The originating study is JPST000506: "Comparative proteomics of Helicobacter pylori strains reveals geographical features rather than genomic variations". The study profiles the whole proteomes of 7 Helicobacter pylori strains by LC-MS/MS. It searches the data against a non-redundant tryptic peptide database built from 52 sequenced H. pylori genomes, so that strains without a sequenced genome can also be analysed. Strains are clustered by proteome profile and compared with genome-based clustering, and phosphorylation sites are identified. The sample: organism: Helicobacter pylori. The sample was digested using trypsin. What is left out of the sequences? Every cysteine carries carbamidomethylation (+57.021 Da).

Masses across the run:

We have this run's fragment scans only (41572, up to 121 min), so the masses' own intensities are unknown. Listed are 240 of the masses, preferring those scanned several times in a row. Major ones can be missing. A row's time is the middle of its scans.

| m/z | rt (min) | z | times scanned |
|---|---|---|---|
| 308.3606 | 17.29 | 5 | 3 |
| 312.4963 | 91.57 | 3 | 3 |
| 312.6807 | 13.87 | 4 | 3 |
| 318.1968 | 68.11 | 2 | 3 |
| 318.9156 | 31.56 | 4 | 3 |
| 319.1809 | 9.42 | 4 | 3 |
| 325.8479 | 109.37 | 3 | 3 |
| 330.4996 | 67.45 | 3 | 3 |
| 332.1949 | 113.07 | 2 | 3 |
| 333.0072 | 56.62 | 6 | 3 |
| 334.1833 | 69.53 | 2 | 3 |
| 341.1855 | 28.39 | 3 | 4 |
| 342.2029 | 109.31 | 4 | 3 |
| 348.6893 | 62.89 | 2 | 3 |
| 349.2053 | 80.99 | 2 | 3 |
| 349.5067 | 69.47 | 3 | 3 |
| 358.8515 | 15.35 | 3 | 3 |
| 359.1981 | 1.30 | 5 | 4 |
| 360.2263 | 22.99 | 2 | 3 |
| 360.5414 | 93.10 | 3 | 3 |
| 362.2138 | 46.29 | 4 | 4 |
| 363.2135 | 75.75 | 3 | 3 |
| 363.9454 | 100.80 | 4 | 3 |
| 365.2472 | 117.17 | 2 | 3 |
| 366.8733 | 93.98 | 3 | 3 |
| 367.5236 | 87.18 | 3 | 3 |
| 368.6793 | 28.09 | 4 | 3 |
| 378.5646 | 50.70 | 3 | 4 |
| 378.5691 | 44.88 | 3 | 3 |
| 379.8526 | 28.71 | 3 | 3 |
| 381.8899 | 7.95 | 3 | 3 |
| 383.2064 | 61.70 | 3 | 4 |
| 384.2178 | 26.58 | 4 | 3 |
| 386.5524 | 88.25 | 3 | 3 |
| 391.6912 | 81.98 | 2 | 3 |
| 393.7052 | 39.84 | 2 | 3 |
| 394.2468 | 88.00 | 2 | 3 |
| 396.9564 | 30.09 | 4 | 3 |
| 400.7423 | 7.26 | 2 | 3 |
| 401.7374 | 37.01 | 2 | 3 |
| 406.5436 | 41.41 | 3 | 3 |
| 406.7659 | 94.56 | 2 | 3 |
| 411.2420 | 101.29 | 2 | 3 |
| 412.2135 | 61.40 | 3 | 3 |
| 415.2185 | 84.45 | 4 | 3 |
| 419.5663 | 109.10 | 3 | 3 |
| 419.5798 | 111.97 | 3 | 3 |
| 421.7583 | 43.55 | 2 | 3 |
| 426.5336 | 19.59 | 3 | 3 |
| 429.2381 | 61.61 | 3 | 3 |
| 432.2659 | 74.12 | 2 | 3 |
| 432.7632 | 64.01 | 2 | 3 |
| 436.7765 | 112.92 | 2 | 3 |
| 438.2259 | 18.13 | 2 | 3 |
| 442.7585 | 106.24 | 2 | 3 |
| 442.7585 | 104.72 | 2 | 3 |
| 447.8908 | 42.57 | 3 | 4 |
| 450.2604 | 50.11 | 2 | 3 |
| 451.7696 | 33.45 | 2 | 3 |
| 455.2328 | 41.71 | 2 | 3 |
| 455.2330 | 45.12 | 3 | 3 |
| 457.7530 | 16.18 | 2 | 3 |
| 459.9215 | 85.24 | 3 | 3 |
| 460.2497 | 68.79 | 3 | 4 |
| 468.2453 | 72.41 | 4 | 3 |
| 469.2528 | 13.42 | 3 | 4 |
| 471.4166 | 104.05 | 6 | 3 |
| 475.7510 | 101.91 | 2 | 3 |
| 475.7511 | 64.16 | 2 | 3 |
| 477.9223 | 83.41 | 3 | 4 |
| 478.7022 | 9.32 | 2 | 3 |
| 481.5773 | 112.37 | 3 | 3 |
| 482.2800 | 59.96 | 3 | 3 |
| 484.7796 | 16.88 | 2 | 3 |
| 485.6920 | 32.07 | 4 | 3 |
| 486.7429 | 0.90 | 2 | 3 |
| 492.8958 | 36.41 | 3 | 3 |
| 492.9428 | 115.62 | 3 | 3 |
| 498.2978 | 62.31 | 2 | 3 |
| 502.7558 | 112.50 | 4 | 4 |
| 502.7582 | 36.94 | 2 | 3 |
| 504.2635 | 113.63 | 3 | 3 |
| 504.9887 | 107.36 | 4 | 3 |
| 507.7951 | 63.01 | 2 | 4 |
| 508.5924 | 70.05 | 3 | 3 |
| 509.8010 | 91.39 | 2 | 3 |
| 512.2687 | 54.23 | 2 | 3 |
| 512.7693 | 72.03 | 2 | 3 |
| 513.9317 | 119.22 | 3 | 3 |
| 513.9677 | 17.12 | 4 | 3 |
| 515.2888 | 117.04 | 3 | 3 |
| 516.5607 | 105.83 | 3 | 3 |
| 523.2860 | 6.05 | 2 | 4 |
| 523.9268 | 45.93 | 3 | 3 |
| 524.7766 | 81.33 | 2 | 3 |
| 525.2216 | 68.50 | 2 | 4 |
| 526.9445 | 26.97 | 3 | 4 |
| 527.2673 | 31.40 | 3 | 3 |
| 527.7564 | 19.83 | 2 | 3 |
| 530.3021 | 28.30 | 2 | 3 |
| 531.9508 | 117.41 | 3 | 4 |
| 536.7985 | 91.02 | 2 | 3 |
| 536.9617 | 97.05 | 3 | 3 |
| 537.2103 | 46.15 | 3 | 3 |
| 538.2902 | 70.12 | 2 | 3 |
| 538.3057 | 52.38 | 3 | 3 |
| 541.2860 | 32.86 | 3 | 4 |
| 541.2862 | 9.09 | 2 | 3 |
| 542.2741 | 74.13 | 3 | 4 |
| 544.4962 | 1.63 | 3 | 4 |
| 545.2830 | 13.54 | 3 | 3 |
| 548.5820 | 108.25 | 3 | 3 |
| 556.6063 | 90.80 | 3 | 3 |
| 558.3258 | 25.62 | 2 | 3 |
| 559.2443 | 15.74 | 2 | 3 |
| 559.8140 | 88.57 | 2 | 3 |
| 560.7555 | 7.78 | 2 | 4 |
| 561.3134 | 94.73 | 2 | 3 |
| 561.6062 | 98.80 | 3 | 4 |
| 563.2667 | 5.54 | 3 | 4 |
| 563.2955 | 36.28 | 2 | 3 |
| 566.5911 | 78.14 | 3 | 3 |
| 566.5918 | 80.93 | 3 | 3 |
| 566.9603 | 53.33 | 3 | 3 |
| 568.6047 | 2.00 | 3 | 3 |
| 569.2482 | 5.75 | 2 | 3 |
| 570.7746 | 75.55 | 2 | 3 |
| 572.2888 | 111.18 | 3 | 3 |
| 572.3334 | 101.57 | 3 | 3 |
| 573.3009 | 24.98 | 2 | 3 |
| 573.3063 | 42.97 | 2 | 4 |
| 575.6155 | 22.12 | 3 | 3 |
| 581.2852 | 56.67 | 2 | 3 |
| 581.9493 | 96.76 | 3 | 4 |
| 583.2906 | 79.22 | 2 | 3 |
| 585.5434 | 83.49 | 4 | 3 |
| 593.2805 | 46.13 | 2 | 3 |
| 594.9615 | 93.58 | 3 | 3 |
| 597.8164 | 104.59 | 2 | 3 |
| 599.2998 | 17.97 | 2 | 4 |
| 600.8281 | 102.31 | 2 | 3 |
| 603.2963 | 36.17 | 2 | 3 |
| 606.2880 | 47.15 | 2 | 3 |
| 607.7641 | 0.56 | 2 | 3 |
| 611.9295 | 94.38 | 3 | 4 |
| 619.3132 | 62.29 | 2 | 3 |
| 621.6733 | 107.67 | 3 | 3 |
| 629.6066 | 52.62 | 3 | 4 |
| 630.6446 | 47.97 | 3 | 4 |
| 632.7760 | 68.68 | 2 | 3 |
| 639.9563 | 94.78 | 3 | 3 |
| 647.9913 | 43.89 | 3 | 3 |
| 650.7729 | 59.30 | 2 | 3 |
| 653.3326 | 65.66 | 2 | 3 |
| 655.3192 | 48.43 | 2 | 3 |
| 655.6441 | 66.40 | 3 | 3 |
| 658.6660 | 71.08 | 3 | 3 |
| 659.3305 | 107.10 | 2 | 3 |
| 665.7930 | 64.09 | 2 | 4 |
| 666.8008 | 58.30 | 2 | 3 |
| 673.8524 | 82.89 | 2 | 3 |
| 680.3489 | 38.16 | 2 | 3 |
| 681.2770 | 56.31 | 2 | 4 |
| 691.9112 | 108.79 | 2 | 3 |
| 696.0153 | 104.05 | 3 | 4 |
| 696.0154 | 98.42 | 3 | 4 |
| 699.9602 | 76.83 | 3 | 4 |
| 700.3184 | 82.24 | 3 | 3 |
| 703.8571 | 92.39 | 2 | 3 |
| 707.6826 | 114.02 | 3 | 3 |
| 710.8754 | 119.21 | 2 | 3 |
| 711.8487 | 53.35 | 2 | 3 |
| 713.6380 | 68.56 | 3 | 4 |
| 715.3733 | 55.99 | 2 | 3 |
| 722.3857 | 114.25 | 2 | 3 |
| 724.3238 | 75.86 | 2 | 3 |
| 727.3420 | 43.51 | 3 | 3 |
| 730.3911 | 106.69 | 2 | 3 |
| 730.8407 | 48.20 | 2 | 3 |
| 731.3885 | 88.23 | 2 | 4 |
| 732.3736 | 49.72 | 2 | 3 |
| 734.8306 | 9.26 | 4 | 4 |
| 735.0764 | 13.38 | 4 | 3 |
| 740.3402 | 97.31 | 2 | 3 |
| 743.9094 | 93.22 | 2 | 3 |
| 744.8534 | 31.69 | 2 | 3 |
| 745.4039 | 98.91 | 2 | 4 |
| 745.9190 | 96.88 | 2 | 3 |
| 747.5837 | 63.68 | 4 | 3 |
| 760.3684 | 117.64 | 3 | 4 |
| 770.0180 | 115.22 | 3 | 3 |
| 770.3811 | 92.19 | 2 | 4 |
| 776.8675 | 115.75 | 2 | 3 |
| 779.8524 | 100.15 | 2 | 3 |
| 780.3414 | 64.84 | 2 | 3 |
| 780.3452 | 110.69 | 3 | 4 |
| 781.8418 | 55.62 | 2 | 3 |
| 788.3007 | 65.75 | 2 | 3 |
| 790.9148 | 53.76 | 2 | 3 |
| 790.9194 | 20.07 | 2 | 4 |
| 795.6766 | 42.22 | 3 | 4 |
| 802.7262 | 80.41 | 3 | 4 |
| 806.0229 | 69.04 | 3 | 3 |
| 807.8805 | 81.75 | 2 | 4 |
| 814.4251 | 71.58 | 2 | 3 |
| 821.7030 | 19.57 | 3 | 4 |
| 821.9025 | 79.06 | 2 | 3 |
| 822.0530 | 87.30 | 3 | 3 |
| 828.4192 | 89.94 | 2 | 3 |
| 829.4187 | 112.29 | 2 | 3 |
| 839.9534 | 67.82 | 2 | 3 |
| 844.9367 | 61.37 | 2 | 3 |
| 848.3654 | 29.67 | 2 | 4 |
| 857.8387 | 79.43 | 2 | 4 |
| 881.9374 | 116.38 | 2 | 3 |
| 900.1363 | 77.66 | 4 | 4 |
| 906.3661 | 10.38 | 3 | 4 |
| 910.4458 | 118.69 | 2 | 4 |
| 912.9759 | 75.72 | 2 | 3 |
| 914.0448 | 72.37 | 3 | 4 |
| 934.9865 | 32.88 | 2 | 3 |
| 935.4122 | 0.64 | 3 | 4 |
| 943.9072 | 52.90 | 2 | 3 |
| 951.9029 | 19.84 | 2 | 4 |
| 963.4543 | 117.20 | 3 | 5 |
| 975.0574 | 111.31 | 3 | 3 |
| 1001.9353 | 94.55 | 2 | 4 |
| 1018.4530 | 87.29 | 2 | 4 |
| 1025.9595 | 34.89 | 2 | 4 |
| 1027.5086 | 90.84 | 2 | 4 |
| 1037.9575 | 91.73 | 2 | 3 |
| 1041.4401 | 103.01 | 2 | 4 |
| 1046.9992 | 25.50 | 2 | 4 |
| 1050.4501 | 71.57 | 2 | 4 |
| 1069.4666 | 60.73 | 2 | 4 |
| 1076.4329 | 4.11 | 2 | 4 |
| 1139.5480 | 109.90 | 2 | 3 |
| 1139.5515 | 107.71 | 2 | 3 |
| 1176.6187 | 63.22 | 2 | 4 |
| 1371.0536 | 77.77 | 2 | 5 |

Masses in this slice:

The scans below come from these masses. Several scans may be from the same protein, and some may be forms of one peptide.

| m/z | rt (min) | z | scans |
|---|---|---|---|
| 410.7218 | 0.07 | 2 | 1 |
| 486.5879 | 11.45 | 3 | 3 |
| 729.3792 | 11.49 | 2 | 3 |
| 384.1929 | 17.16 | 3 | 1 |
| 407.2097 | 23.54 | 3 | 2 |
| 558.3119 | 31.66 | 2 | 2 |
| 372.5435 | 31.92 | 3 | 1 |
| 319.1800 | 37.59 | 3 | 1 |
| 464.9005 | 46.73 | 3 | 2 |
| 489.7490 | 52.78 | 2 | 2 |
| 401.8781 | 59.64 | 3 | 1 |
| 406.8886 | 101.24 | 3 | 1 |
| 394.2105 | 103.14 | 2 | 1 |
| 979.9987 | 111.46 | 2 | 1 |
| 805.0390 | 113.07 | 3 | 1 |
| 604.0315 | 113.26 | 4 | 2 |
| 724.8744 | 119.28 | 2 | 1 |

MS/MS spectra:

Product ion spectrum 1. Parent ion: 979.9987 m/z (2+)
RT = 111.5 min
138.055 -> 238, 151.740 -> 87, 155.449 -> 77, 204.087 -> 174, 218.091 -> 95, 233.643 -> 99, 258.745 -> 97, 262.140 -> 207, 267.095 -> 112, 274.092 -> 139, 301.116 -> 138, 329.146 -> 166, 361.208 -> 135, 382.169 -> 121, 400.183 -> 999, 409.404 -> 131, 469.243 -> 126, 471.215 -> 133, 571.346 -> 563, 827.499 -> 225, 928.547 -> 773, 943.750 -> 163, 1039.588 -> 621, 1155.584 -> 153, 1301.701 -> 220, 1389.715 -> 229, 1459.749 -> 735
Peak identities: no ion series assigned
Candidate: unknown
Several fragments fit a peptide of similar m/z: VDNAVASFDPDQKPIVDK [z=2] - y2 = 262.14, b3 = 329.15, y3 = 361.21, b4 = 400.18, y5 = 571.35, y7 = 827.50, y13 = 1459.75

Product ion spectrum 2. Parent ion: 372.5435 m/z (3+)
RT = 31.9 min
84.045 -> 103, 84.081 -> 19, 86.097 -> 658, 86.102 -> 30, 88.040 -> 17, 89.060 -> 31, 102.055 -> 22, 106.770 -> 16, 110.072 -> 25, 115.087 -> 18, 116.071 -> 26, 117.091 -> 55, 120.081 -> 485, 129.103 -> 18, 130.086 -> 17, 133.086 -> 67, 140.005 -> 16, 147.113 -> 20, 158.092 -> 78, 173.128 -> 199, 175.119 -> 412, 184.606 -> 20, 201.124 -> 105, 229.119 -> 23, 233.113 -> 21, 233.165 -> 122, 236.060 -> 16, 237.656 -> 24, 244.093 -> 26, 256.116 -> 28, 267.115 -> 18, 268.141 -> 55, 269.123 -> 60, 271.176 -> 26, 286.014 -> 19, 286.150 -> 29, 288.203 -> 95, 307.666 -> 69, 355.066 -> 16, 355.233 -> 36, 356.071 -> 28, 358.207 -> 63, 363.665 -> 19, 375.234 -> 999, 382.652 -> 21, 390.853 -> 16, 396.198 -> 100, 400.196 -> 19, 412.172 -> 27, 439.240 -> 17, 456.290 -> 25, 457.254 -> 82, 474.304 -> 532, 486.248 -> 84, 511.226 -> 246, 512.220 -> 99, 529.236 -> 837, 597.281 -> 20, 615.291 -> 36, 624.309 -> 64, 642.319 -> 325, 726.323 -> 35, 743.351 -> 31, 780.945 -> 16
Peak identities: y1 +R = 175.12, y2 +L = 288.20, y3 +S = 375.23, y4 +V = 474.30, y4^2 = 237.66, b2 +ER = 286.15, b4 +QD = 529.24, b5 +L = 642.32, y1-17 = 158.09, y2-17 = 271.18, y3-17 = 358.21, y4-18 = 456.29, b2-18 = 268.14, b2-17 = 269.12, b3-18 = 396.20, b4-18 = 511.23, b4-18^2 = 256.12, b5-18 = 624.31, a1 = 102.06, internal SL-28 = 173.13, internal SL = 201.12, internal DL = 229.12, internal QD = 244.09, internal RQD = 400.20, Imm-E-18 = 84.05, Imm-L/I = 86.10, Imm-D = 88.04
Candidate: ERQDLVSLR
Confidence: high

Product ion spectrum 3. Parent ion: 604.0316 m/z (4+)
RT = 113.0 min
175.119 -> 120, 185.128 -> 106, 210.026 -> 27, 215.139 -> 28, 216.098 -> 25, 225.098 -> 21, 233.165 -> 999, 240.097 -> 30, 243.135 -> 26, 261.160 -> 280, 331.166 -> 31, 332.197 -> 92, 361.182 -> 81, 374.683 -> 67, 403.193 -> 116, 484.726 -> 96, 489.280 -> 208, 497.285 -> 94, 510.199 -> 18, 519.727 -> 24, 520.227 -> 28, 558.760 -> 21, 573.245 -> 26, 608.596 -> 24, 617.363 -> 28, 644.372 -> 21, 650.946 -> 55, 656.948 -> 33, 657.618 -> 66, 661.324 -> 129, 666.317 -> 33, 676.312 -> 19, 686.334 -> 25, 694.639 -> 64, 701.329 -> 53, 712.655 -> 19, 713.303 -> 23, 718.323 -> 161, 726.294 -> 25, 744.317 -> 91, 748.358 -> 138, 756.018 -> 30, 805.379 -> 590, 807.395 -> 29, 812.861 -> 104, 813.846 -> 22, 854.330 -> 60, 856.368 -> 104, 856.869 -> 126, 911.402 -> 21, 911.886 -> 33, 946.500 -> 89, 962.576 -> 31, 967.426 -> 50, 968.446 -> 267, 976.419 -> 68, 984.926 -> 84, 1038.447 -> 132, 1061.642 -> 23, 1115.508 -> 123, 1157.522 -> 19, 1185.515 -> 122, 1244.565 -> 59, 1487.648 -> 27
Peak identities: y1 +R = 175.12, y3 +GE = 361.18, y4 +K = 489.28, y6 +GD = 661.32, y6^2 = 331.17, y7 +S = 748.36, y7^2 = 374.68, y8 +G = 805.38, y8^2 = 403.19, y9 +Y = 968.45, y9^2 = 484.73, y10 +F = 1115.51, y11 +E = 1244.57, y13 +NE = 1487.65, y13^2 = 744.32, y14^2 +H = 812.86, y15^2 +S = 856.37, y17^2 +EQ = 984.93, y17^3 = 656.95, y18^3 +L = 694.64, y19^3 +A = 718.32, y20^3 +L = 756.02, b2 +FL = 261.16, b3 +A = 332.20, y16-18^2 = 911.40, y16-17^2 = 911.89, y17-17^2 = 976.42, a2 = 233.17, internal LA = 185.13, internal LE-28 = 215.14, internal QS = 216.10, internal SH = 225.10, internal LE = 243.14, y15^2 M+1 = 856.87
Candidate: FLALEQSHNEEFYGSGDKGER
Confidence: high

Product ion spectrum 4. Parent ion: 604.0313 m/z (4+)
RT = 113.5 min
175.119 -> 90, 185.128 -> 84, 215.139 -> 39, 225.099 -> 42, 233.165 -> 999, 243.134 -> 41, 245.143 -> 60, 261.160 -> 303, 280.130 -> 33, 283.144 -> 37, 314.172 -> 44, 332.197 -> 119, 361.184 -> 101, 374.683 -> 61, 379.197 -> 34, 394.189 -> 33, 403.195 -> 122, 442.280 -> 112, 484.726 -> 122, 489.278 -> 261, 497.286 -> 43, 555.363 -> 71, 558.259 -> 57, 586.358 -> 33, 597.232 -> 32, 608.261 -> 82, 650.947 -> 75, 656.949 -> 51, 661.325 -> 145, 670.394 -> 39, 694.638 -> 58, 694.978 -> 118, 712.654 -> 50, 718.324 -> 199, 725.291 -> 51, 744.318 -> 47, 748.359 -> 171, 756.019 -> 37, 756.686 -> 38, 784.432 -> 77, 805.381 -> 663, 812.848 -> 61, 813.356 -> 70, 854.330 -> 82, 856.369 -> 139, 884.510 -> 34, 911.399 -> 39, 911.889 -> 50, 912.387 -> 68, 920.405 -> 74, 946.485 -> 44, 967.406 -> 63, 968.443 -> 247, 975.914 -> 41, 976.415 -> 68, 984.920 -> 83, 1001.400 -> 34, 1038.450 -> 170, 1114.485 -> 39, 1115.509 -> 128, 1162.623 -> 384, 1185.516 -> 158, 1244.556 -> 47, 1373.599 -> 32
The same precursor as scan 3. Shared peaks include that scan's y13^2, y14^2, y15^2, y17^2, y17^3, y18^3, y19^3 and y20^3.
Peak identities: y1 +R = 175.12, y3 +GE = 361.18, y4 +K = 489.28, y4^2 = 245.14, y6 +GD = 661.33, y7 +S = 748.36, y7^2 = 374.68, y8 +G = 805.38, y8^2 = 403.20, y9 +Y = 968.44, y9^2 = 484.73, y10 +F = 1115.51, y10^2 = 558.26, y11 +E = 1244.56, y12 +E = 1373.60, y13^2 +N = 744.32, y14^2 +H = 812.85, y15^2 +S = 856.37, y16^2 +Q = 920.41, y17^2 +E = 984.92, y17^3 = 656.95, y18^3 +L = 694.64, y19^3 +A = 718.32, y20^3 +L = 756.02, b2 +FL = 261.16, b3 +A = 332.20, y8-18^2 = 394.19, y16-18^2 = 911.40, y16-17^2 = 911.89, y17-18^2 = 975.91, y17-17^2 = 976.42, a2 = 233.17, internal LA = 185.13, internal LE-28 = 215.14, internal SH = 225.10, internal LE = 243.13, internal ALE = 314.17, y18^3 M+1 = 694.98, y14^2 M+1 = 813.36, y16-17^2 M+1 = 912.39
Candidate: FLALEQSHNEEFYGSGDKGER
Confidence: high

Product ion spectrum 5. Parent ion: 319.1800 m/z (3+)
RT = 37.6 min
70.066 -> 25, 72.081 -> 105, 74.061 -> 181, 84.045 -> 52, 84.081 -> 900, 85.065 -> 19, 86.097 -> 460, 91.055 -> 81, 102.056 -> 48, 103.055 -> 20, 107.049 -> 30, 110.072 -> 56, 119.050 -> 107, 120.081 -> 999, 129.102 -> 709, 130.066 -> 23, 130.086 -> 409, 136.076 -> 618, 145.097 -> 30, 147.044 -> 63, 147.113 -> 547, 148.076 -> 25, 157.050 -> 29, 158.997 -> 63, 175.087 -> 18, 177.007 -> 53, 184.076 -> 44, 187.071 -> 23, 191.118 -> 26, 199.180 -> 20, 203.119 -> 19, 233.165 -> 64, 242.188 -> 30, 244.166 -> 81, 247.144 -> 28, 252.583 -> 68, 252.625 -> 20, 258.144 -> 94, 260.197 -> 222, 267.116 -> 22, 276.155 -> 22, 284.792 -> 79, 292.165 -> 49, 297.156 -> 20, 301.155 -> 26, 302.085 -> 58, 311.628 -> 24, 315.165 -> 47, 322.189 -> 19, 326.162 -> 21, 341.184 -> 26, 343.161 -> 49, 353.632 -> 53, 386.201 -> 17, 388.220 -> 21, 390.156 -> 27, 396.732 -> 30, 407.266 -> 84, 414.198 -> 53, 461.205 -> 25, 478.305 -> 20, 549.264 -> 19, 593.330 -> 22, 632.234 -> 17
Peak identities: y1 +K = 147.11, y1^2 = 74.06, y2 +L = 260.20, y3 +F = 407.27, y4 +A = 478.31, y5 +D = 593.33, y7^2 +KA = 396.73, b2 +YK = 292.17, b5 +ADA = 549.26, y1-18 = 129.10, y1-17 = 130.09, y2-18 = 242.19, y7-17^2 = 388.22, b4-17 = 461.21, internal AD = 187.07, internal KAD = 315.17, internal KADA = 386.20, Imm-K-17 = 84.08, Imm-L/I = 86.10, Imm-F = 120.08, Imm-Y = 136.08
Candidate: YKADAFLK
Confidence: high

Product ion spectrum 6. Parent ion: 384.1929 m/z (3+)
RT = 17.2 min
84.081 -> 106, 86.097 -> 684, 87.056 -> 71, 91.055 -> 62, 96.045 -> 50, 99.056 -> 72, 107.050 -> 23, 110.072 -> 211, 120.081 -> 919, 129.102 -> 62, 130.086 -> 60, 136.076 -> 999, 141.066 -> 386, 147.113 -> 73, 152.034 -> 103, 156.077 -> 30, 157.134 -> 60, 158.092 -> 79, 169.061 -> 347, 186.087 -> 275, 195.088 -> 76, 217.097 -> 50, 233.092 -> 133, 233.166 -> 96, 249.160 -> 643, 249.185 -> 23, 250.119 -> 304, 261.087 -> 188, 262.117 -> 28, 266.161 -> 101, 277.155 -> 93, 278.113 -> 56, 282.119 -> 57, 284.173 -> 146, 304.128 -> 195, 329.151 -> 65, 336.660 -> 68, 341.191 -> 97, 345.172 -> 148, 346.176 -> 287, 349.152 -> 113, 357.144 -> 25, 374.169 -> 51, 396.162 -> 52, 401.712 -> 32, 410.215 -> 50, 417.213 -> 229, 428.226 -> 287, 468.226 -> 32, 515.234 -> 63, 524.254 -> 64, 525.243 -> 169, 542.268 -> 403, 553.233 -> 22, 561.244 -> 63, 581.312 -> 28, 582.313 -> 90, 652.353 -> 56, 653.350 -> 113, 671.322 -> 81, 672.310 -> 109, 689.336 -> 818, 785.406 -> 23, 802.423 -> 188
Peak identities: y1 +K = 147.11, y2 +H = 284.17, y3 +G = 341.19, y4 +S = 428.23, y5 +N = 542.27, y6 +F = 689.34, y6^2 = 345.17, y7 +I = 802.42, y7^2 = 401.71, b2 +AN = 186.09, b3 +Y = 349.15, y1-18 = 129.10, y1-17 = 130.09, y2-18 = 266.16, y4-18 = 410.22, y5-18 = 524.25, y5-17 = 525.24, y6-18 = 671.32, y6-17 = 672.31, y6-17^2 = 336.66, b2-17 = 169.06, a2 = 158.09, internal GH = 195.09, internal YI-28 = 249.16, internal NY-28 = 250.12, internal FN = 262.12, internal YI = 277.16, internal NY = 278.11, internal SGH = 282.12, internal NSGH = 396.16, Imm-K-17 = 84.08, Imm-L/I = 86.10, Imm-N = 87.06, Imm-H = 110.07, Imm-F = 120.08, Imm-Y = 136.08
Candidate: ANYIFNSGHK
Confidence: high

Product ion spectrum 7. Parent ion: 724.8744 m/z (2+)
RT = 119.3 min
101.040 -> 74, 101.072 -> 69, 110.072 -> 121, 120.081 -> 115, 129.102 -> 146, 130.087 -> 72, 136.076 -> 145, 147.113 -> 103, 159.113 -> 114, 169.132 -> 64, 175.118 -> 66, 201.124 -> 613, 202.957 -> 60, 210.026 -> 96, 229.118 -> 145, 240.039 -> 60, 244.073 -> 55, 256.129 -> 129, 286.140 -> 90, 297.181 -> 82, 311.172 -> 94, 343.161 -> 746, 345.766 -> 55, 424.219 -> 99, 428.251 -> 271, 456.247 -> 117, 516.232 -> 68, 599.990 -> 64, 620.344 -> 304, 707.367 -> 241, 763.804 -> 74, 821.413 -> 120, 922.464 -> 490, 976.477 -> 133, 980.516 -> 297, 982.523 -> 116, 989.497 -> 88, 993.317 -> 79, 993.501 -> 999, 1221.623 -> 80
Peak identities: y1 +K = 147.11, y3 +NY = 424.22, y5 +PV = 620.34, y6 +S = 707.37, y7 +N = 821.41, y8 +T = 922.46, y9 +A = 993.50, b2 +DL = 229.12, b3 +G = 286.14, b4 +G = 343.16, b5 +I = 456.25, y1-18 = 129.10, y1-17 = 130.09, y9-17 = 976.48, a2 = 201.12, a5 = 428.25, internal PVN = 311.17, Imm-Y = 136.08
Candidate: DLGGIATNSPVNYK
Confidence: high

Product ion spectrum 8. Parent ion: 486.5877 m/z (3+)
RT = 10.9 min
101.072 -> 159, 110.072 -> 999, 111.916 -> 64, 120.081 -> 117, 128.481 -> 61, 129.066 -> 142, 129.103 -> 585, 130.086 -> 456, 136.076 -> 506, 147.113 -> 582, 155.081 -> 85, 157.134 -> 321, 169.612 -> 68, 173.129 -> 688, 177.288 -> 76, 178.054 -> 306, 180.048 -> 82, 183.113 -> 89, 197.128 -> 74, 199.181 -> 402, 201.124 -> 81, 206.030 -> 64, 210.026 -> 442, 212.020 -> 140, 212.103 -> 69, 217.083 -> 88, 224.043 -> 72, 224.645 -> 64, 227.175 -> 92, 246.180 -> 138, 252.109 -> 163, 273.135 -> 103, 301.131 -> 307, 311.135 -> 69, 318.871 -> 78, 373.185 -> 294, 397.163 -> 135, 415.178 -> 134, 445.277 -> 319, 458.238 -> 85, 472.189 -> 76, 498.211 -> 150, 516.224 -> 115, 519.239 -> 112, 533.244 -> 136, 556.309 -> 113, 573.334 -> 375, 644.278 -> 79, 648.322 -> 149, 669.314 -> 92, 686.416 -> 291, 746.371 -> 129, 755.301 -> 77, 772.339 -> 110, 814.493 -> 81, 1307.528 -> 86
Peak identities: y1 +K = 147.11, y2 +V = 246.18, y4 +AQ = 445.28, y5 +Q = 573.33, y6 +L = 686.42, y7 +Q = 814.49, b2 +HY = 301.13, b3 +N = 415.18, b4 +T = 516.22, b5 +Q = 644.28, b6 +Q = 772.34, y1-18 = 129.10, y1-17 = 130.09, y5-17 = 556.31, b3-18 = 397.16, b4-18 = 498.21, b6-17 = 755.30, a2 = 273.14, Imm-Q = 101.07, Imm-H = 110.07, Imm-Y = 136.08
Candidate: HYNTQQLQAQVK
Confidence: high

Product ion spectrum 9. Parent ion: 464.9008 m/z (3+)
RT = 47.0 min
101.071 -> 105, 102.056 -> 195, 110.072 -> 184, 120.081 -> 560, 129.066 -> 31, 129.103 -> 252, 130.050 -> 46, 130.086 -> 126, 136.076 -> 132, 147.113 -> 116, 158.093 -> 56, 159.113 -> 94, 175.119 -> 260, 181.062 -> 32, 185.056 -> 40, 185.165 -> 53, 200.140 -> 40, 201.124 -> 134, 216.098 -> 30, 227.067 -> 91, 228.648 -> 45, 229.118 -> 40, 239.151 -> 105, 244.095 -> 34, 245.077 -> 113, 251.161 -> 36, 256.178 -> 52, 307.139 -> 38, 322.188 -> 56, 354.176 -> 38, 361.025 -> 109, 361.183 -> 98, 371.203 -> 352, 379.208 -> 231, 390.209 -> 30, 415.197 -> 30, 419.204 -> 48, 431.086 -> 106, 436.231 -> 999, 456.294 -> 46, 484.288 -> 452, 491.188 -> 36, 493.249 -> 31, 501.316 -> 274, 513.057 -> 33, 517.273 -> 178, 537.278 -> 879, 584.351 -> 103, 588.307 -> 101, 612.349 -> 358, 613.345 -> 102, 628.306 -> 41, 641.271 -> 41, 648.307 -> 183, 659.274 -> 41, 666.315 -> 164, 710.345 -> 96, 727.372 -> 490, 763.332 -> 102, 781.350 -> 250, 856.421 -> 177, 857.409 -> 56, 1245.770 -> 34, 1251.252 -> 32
Peak identities: y1 +R = 175.12, y2 +F = 322.19, y3 +G = 379.21, y4 +G = 436.23, y5 +T = 537.28, y6 +E = 666.32, y7 +D = 781.35, b2 +VR = 256.18, b3 +D = 371.20, b4 +L = 484.29, b5 +Q = 612.35, b6 +D = 727.37, b7 +E = 856.42, y1-17 = 158.09, y4-17 = 419.20, y6-18 = 648.31, y7-18 = 763.33, b2-17 = 239.15, b2-17^2 = 120.08, b3-17 = 354.18, b6-17 = 710.35, a4 = 456.29, a5 = 584.35, internal DL-28 = 201.12, internal TGG = 216.10, internal DE-18 = 227.07, internal DL = 229.12, internal QD = 244.10, internal DE = 245.08, Imm-Q = 101.07, Imm-E = 102.06
Candidate: VRDLQDETGGFR
Confidence: high

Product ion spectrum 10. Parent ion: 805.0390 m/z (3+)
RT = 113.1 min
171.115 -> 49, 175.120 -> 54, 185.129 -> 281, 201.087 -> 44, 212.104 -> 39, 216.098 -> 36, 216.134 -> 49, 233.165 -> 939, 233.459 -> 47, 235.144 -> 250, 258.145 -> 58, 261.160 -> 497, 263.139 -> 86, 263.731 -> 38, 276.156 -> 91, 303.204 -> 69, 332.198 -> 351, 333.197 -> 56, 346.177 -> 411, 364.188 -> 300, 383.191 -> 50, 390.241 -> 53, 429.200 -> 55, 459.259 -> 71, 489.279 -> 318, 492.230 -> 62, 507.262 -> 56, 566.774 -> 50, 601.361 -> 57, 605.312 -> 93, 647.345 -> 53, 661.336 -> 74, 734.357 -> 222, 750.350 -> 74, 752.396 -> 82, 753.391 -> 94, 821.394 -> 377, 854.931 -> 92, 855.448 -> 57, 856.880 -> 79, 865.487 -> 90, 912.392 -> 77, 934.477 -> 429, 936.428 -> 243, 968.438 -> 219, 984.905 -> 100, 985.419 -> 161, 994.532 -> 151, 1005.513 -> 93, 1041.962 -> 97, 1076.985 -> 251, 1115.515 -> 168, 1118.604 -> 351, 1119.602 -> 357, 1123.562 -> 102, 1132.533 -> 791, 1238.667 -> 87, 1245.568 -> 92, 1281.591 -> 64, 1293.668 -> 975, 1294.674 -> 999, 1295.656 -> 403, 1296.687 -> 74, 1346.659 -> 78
The same neutral mass as scan 4, in a different charge state and at about the same time. Recurring here: scan 4's b2, b3, y1, y4, y9 and y10.
Peak identities: y1 +R = 175.12, y4 +KGE = 489.28, y9 = 968.44, y10 +F = 1115.52, y19^2 = 1076.99, b2 +FL = 261.16, b3 +A = 332.20, a2 = 233.17
Candidate: FLALEQSHNEEFYGSGDKGER
Confidence: fairly high

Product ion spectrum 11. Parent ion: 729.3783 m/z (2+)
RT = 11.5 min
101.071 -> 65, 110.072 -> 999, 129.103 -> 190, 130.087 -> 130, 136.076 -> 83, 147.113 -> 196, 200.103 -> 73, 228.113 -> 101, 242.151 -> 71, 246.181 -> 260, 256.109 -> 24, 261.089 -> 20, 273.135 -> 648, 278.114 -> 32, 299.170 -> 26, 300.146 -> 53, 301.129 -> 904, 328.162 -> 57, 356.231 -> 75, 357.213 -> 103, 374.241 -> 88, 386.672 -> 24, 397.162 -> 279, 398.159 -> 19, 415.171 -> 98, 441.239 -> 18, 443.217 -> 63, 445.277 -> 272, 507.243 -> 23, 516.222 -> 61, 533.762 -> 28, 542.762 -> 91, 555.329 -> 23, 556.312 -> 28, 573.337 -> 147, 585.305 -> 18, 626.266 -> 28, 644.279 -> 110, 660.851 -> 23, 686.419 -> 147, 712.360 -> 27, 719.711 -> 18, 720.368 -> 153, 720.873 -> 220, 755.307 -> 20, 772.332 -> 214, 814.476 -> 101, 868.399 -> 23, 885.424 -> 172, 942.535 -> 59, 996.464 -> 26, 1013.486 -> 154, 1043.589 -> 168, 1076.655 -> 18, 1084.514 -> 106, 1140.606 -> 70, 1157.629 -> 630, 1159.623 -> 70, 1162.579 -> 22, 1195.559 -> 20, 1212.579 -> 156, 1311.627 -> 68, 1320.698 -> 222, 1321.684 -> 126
The same neutral mass as scan 8, in a different charge state. Shared peaks include scan 8's b5, b6, y1, y2, y4, y5, y6 and y7.
Peak identities: y1 +K = 147.11, y2 +V = 246.18, y3 +Q = 374.24, y4 +A = 445.28, y5 +Q = 573.34, y6 +L = 686.42, y7 +Q = 814.48, y8 +Q = 942.54, y9 +T = 1043.59, y10 +N = 1157.63, y11 +Y = 1320.70, y11^2 = 660.85, b2 +HY = 301.13, b3 +N = 415.17, b4 +T = 516.22, b5 +Q = 644.28, b6 +Q = 772.33, b6^2 = 386.67, b7 +L = 885.42, b7^2 = 443.22, b8 +Q = 1013.49, b8^2 = 507.24, b9 +A = 1084.51, b9^2 = 542.76, b10 +Q = 1212.58, b11 +V = 1311.63, y1-18 = 129.10, y1-17 = 130.09, y3-18 = 356.23, y3-17 = 357.21, y5-17 = 556.31, y10-17 = 1140.61, b3-18 = 397.16, b5-18 = 626.27, b6-17 = 755.31, b7-17 = 868.40, b8-17 = 996.46, b9-18^2 = 533.76, b10-17 = 1195.56, a2 = 273.14, precursor-18^2 = 720.37, precursor-17^2 = 720.87, internal QA = 200.10, internal QL = 242.15, internal YN = 278.11, internal AQV = 299.17, internal QAQ = 328.16, Imm-Q = 101.07, Imm-H = 110.07, Imm-Y = 136.08
Candidate: HYNTQQLQAQVK
Confidence: high

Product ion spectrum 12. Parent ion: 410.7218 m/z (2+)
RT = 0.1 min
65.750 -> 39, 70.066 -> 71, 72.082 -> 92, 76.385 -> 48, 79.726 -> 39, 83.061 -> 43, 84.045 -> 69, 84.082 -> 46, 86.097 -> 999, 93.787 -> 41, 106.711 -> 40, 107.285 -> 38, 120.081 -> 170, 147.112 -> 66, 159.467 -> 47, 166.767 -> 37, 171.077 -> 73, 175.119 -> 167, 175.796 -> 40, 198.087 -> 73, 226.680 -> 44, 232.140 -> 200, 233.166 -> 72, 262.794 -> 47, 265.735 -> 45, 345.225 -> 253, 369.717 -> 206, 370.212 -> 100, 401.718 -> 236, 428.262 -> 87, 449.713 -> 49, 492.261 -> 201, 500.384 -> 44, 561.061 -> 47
Peak identities: y1 +R = 175.12, y2 +G = 232.14, y3 +L = 345.23, y4 +M(+15.99) = 492.26, y4-64 = 428.26, b2-18 = 198.09, precursor-18^2 = 401.72, Imm-Q-17 = 84.05, Imm-L/I = 86.10
Candidate: QSIM(+15.99)LGR
Confidence: fairly high

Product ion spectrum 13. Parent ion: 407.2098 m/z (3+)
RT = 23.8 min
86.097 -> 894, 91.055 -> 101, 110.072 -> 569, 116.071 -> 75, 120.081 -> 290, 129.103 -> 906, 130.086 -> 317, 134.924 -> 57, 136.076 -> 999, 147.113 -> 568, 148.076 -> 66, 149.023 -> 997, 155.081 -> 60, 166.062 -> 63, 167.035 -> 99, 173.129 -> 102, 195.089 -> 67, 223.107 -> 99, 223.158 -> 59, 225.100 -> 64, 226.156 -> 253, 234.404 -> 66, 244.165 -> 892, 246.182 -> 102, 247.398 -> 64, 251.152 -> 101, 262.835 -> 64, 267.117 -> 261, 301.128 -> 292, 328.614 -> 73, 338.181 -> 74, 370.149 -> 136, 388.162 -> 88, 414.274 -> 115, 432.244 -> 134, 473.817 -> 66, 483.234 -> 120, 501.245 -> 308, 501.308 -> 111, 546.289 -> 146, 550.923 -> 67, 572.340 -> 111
Peak identities: y1 +K = 147.11, y2 +P = 244.17, y4 +GL = 414.27, y5 +S = 501.31, y5^2 = 251.15, y6 +A = 572.34, b2 +YH = 301.13, b3 +S = 388.16, b4 +L = 501.25, y1-18 = 129.10, y1-17 = 130.09, y2-18 = 226.16, b3-18 = 370.15, b4-18 = 483.23, internal HS = 225.10, internal HSL = 338.18, Imm-L/I = 86.10, Imm-H = 110.07, Imm-Y = 136.08
Candidate: YHSLM(+15.99)ASGLPK
Confidence: high

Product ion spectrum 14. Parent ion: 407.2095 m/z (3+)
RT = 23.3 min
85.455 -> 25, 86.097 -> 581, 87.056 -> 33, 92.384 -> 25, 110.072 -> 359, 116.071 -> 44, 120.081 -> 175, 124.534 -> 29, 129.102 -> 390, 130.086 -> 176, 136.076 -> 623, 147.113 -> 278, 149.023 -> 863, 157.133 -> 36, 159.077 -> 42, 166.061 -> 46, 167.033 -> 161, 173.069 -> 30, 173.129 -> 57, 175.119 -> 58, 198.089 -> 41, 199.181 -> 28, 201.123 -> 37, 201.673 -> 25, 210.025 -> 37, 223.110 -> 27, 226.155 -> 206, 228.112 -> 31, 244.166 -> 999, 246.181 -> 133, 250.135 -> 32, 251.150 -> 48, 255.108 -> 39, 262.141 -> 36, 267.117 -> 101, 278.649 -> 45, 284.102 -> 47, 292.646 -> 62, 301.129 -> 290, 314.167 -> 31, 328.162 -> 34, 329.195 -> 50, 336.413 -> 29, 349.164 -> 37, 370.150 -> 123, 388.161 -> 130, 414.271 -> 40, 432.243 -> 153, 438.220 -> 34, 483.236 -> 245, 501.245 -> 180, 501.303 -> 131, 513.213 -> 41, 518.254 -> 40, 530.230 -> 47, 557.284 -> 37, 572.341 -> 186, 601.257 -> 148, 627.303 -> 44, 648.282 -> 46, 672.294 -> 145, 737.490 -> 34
The same precursor as scan 13. The peaks in common include that scan's b2, b3, b4, y1, y2, y4, y5 and y6.
Peak identities: y1 +K = 147.11, y2 +P = 244.17, y4 +GL = 414.27, y5 +S = 501.30, y6 +A = 572.34, b2 +YH = 301.13, b3 +S = 388.16, b4 +L = 501.25, b5 +M(+15.99) = 648.28, y1-18 = 129.10, y1-17 = 130.09, y2-18 = 226.16, b3-18 = 370.15, b4-18 = 483.24, internal AS = 159.08, internal SL-28 = 173.13, internal SL = 201.12, Imm-L/I = 86.10, Imm-H = 110.07, Imm-Y = 136.08
Candidate: YHSLM(+15.99)ASGLPK
Confidence: high

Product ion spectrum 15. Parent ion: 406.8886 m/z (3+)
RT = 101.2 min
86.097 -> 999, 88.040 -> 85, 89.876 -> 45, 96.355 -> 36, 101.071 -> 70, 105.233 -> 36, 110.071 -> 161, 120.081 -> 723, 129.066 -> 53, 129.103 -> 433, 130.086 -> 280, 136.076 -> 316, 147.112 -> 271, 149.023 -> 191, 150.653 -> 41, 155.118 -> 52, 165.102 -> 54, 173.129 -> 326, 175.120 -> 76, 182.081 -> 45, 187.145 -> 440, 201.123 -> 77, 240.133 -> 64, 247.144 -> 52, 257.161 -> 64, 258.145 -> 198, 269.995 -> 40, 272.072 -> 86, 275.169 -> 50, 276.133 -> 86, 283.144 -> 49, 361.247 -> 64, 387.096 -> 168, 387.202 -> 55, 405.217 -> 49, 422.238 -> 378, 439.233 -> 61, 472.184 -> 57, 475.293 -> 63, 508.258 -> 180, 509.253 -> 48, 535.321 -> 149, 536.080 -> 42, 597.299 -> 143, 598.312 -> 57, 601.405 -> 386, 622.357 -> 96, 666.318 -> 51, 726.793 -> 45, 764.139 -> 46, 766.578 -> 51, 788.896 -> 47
Peak identities: y1 +K = 147.11, y2 +Q = 275.17, y3 +F = 422.24, y4 +L = 535.32, y5 +S = 622.36, b3 +KFY = 439.23, b5 +SA = 597.30, y1-18 = 129.10, y1-17 = 130.09, y2-18 = 257.16, y2-17 = 258.15, y3-17 = 405.22, b4-18 = 508.26, b6-18 = 666.32, internal SL-28 = 173.13, internal SL = 201.12, internal FQ = 276.13, Imm-L/I = 86.10, Imm-Q = 101.07, Imm-F = 120.08, Imm-Y = 136.08
Candidate: KFYSASLFQK
Confidence: high

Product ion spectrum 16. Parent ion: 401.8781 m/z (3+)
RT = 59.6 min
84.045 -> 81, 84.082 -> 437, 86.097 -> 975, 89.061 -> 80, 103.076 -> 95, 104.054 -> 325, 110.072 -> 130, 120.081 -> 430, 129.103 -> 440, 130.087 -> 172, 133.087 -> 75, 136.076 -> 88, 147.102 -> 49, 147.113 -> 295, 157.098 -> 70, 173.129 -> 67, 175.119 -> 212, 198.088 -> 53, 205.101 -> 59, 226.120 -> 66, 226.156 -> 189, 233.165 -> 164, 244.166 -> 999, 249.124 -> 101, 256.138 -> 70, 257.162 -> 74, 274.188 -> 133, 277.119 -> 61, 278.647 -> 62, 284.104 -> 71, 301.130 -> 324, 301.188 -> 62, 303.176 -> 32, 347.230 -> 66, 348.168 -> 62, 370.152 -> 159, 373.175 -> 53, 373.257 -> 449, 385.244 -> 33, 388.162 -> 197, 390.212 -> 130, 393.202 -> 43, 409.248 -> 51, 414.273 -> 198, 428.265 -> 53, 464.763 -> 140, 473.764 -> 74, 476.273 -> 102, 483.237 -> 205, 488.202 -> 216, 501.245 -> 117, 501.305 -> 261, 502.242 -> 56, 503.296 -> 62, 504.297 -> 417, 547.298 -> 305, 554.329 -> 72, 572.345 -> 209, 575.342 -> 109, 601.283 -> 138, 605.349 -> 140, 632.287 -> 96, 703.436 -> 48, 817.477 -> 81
Against scan 14, the neutral mass is about 15.99 Da lighter. Recurring here: scan 14's b2, b3, b4, y1, y2, y4, y5 and y6. Shifted by that mass: that scan's b5 to 632.29.
Peak identities: y1 +K = 147.11, y2 +P = 244.17, y4 +GL = 414.27, y5 +S = 501.31, y6 +A = 572.35, b2 +YH = 301.13, b3 +S = 388.16, b4 +L = 501.25, b5 +M = 632.29, y1-18 = 129.10, y1-17 = 130.09, y2-18 = 226.16, y6-18 = 554.33, b3-18 = 370.15, b4-18 = 483.24, Imm-K-17 = 84.08, Imm-L/I = 86.10, Imm-M = 104.05, Imm-H = 110.07, Imm-Y = 136.08
Candidate: YHSLMASGLPK
Confidence: high
Another precursor seems to contribute: DKEDITMVVR [z=3] - y1 = 175.12, y2 = 274.19, b3 = 373.18, y3 = 373.26, b4 = 488.20, y4 = 504.30, b5 = 601.28, y5 = 605.35

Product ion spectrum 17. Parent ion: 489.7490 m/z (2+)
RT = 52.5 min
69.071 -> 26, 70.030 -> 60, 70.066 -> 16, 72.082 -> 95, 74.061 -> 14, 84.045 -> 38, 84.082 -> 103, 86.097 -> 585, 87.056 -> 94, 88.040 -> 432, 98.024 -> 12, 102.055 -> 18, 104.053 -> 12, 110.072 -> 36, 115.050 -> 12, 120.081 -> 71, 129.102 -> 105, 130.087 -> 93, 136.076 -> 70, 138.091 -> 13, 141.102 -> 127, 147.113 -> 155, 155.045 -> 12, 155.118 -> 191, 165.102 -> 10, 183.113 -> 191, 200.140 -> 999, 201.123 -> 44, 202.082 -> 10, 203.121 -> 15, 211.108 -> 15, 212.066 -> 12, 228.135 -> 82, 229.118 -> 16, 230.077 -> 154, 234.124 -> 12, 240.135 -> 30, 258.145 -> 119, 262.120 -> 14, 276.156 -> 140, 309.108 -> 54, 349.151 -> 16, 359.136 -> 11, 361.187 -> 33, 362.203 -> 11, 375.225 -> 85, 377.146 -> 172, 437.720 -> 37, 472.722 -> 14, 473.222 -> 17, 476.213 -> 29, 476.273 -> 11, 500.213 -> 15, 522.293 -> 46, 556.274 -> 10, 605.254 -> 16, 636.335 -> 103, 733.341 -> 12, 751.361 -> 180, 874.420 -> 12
Peak identities: y1 +K = 147.11, y2 +E = 276.16, y3 +V = 375.23, y4 +F = 522.29, y5 +N = 636.34, y6 +D = 751.36, b2 +NI = 228.14, y1-18 = 129.10, y1-17 = 130.09, y2-18 = 258.15, b2-17 = 211.11, a1 = 87.06, a2 = 200.14, internal ID-28 = 201.12, internal DN-28 = 202.08, internal ID = 229.12, internal DN = 230.08, internal NF-28 = 234.12, internal NF = 262.12, internal NFV = 361.19, internal DNF = 377.15, internal DNFV = 476.21, Imm-V = 72.08, Imm-E-18 = 84.05, Imm-K-17 = 84.08, Imm-L/I = 86.10, Imm-D = 88.04, Imm-E = 102.06, Imm-F = 120.08
Candidate: NIDNFVEK
Confidence: high

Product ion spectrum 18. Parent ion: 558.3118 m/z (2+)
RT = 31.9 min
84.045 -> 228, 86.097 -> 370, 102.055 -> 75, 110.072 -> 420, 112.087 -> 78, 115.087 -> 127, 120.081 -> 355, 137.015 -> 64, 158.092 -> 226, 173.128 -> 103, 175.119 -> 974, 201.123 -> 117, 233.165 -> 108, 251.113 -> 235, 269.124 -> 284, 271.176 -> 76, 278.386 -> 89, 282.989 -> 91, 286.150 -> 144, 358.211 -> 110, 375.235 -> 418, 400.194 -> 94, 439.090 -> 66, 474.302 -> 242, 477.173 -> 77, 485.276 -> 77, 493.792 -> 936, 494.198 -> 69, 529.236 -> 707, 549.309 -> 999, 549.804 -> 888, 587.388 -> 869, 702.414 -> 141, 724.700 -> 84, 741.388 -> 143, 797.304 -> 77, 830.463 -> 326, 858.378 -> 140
Same neutral mass as scan 2, in a different charge state and at about the same time. Recurring here: that scan's b2, b4, y1, y3 and y4.
Peak identities: y1 +R = 175.12, y3 +SL = 375.24, y4 +V = 474.30, y5 +L = 587.39, y6 +D = 702.41, y8^2 +RQ = 493.79, b2 +ER = 286.15, b4 +QD = 529.24, b6 +LV = 741.39, y1-17 = 158.09, y2-17 = 271.18, y3-17 = 358.21, y8-17^2 = 485.28, b2-17 = 269.12, a1 = 102.06, precursor-18^2 = 549.31, precursor-17^2 = 549.80, internal SL-28 = 173.13, internal SL = 201.12, internal RQD = 400.19, Imm-E-18 = 84.05, Imm-L/I = 86.10, Imm-R-17 = 112.09
Candidate: ERQDLVSLR
Confidence: high

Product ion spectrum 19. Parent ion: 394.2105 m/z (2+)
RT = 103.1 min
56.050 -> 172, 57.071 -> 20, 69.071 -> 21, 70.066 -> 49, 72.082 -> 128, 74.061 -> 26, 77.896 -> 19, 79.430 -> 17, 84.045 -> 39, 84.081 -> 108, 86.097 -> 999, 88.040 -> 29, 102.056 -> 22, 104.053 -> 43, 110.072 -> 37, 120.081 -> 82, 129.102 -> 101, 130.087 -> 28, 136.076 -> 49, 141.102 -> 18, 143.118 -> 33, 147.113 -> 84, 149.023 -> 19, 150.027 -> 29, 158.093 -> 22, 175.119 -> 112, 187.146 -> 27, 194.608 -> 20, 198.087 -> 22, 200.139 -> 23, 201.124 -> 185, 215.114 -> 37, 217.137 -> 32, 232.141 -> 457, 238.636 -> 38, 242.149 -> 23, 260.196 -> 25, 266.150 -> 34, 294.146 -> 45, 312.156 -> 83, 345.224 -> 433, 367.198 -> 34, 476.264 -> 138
Against scan 12, the neutral mass is about 33.02 Da lighter. Recurring here: that scan's y1, y2 and y3.
Peak identities: y1 +R = 175.12, y2 +G = 232.14, y3 +L = 345.22, y4 +M = 476.26, y4^2 = 238.64, b3 +(-17.03)-QSI = 312.16, y1-17 = 158.09, y2-17 = 215.11, b3-18 = 294.15, a1 = 84.05, internal SI = 201.12, Imm-L/I = 86.10, Imm-M = 104.05
Candidate: (-17.03)-QSIMLGR
Confidence: fairly high

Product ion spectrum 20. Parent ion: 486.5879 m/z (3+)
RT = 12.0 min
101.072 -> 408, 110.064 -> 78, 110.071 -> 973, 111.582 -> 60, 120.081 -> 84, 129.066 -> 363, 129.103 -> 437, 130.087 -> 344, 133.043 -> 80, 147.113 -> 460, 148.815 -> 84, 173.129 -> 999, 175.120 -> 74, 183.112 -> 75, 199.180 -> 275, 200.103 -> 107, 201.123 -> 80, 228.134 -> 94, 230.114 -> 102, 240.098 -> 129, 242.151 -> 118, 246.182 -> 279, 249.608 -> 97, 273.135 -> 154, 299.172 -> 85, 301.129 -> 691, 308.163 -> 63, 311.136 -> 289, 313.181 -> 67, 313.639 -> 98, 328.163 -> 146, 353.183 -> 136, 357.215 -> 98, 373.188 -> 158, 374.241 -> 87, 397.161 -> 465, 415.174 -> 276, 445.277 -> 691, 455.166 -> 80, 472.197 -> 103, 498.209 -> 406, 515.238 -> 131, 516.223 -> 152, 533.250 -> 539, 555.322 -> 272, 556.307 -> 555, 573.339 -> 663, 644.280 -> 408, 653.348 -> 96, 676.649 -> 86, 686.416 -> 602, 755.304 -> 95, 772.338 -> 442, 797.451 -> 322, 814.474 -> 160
Same neutral mass as scan 11, at another charge and at about the same time. Shared peaks include scan 11's b6, y1, y2, y3, y4, y5, y6 and y7.
Peak identities: y1 +K = 147.11, y2 +V = 246.18, y3 +Q = 374.24, y4 +A = 445.28, y5 +Q = 573.34, y6 +L = 686.42, y7 +Q = 814.47, b2 +HY = 301.13, b3 +N = 415.17, b4 +T = 516.22, b5 +Q = 644.28, b6 +Q = 772.34, y1-18 = 129.10, y1-17 = 130.09, y3-17 = 357.22, y5-17 = 556.31, y7-17 = 797.45, b3-18 = 397.16, b4-18 = 498.21, b4-18^2 = 249.61, b5-18^2 = 313.64, b6-17 = 755.30, a2 = 273.14, internal QA = 200.10, internal QV = 228.13, internal TQ = 230.11, internal QL = 242.15, internal AQV = 299.17, internal QAQ = 328.16, Imm-Q = 101.07, Imm-H = 110.07
Candidate: HYNTQQLQAQVK
Confidence: high

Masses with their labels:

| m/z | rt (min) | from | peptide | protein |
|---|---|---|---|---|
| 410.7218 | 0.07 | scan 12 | QSIM(+15.99)LGR | a variant or close relative of hefA |
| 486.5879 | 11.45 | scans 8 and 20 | HYNTQQLQAQVK | hefA |
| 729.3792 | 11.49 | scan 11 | HYNTQQLQAQVK | hefA |
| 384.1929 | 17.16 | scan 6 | ANYIFNSGHK | hefA |
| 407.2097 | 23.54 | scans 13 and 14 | YHSLM(+15.99)ASGLPK | Aminodeoxychorismate/anthranilate synthase component II (A0A2A6WNI2) |
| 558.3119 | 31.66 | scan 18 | ERQDLVSLR | hefA |
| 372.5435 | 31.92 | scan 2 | ERQDLVSLR | hefA |
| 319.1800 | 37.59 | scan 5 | YKADAFLK | Phosphoribosyltransferase (A0AAC8N0C5) |
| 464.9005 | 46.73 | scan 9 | VRDLQDETGGFR | mqnC |
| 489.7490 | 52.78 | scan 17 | NIDNFVEK | MCE family protein (A0A7K1P076) |
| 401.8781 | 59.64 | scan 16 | YHSLMASGLPK | Aminodeoxychorismate/anthranilate synthase component II (A0A2A6WNI2) |
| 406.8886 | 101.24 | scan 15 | KFYSASLFQK | Phosphoribosyltransferase (A0AAC8N0C5) |
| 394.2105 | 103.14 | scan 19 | (-17.03)-QSIMLGR | a variant or close relative of hefA |
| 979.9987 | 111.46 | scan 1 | no label | - |
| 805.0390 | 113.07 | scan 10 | FLALEQSHNEEFYGSGDKGER | MCE family protein (A0A7K1P076) |
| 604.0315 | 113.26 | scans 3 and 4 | FLALEQSHNEEFYGSGDKGER | MCE family protein (A0A7K1P076) |
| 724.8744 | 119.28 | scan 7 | DLGGIATNSPVNYK | MCE family protein (A0A7K1P076) |

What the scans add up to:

- Scans 2, 6, 8, 11, 12, 18, 19 and 20: 4 peptides of Outer-membrane protein of the hefABC efflux system (hefA, A0A238GUZ6) or of its close relatives.
- Scans 3, 4, 7, 10 and 17: 3 peptides of MCE family protein (F7218_03135, A0A7K1P076). These scans cover residues 48-61, 111-131 and 243-250 of its 271 residues.
- Scans 5 and 15: 2 peptides of Phosphoribosyltransferase (C2842_03750, A0AAC8N0C5). These scans cover residues 112-121 and 126-133 of its 153 residues.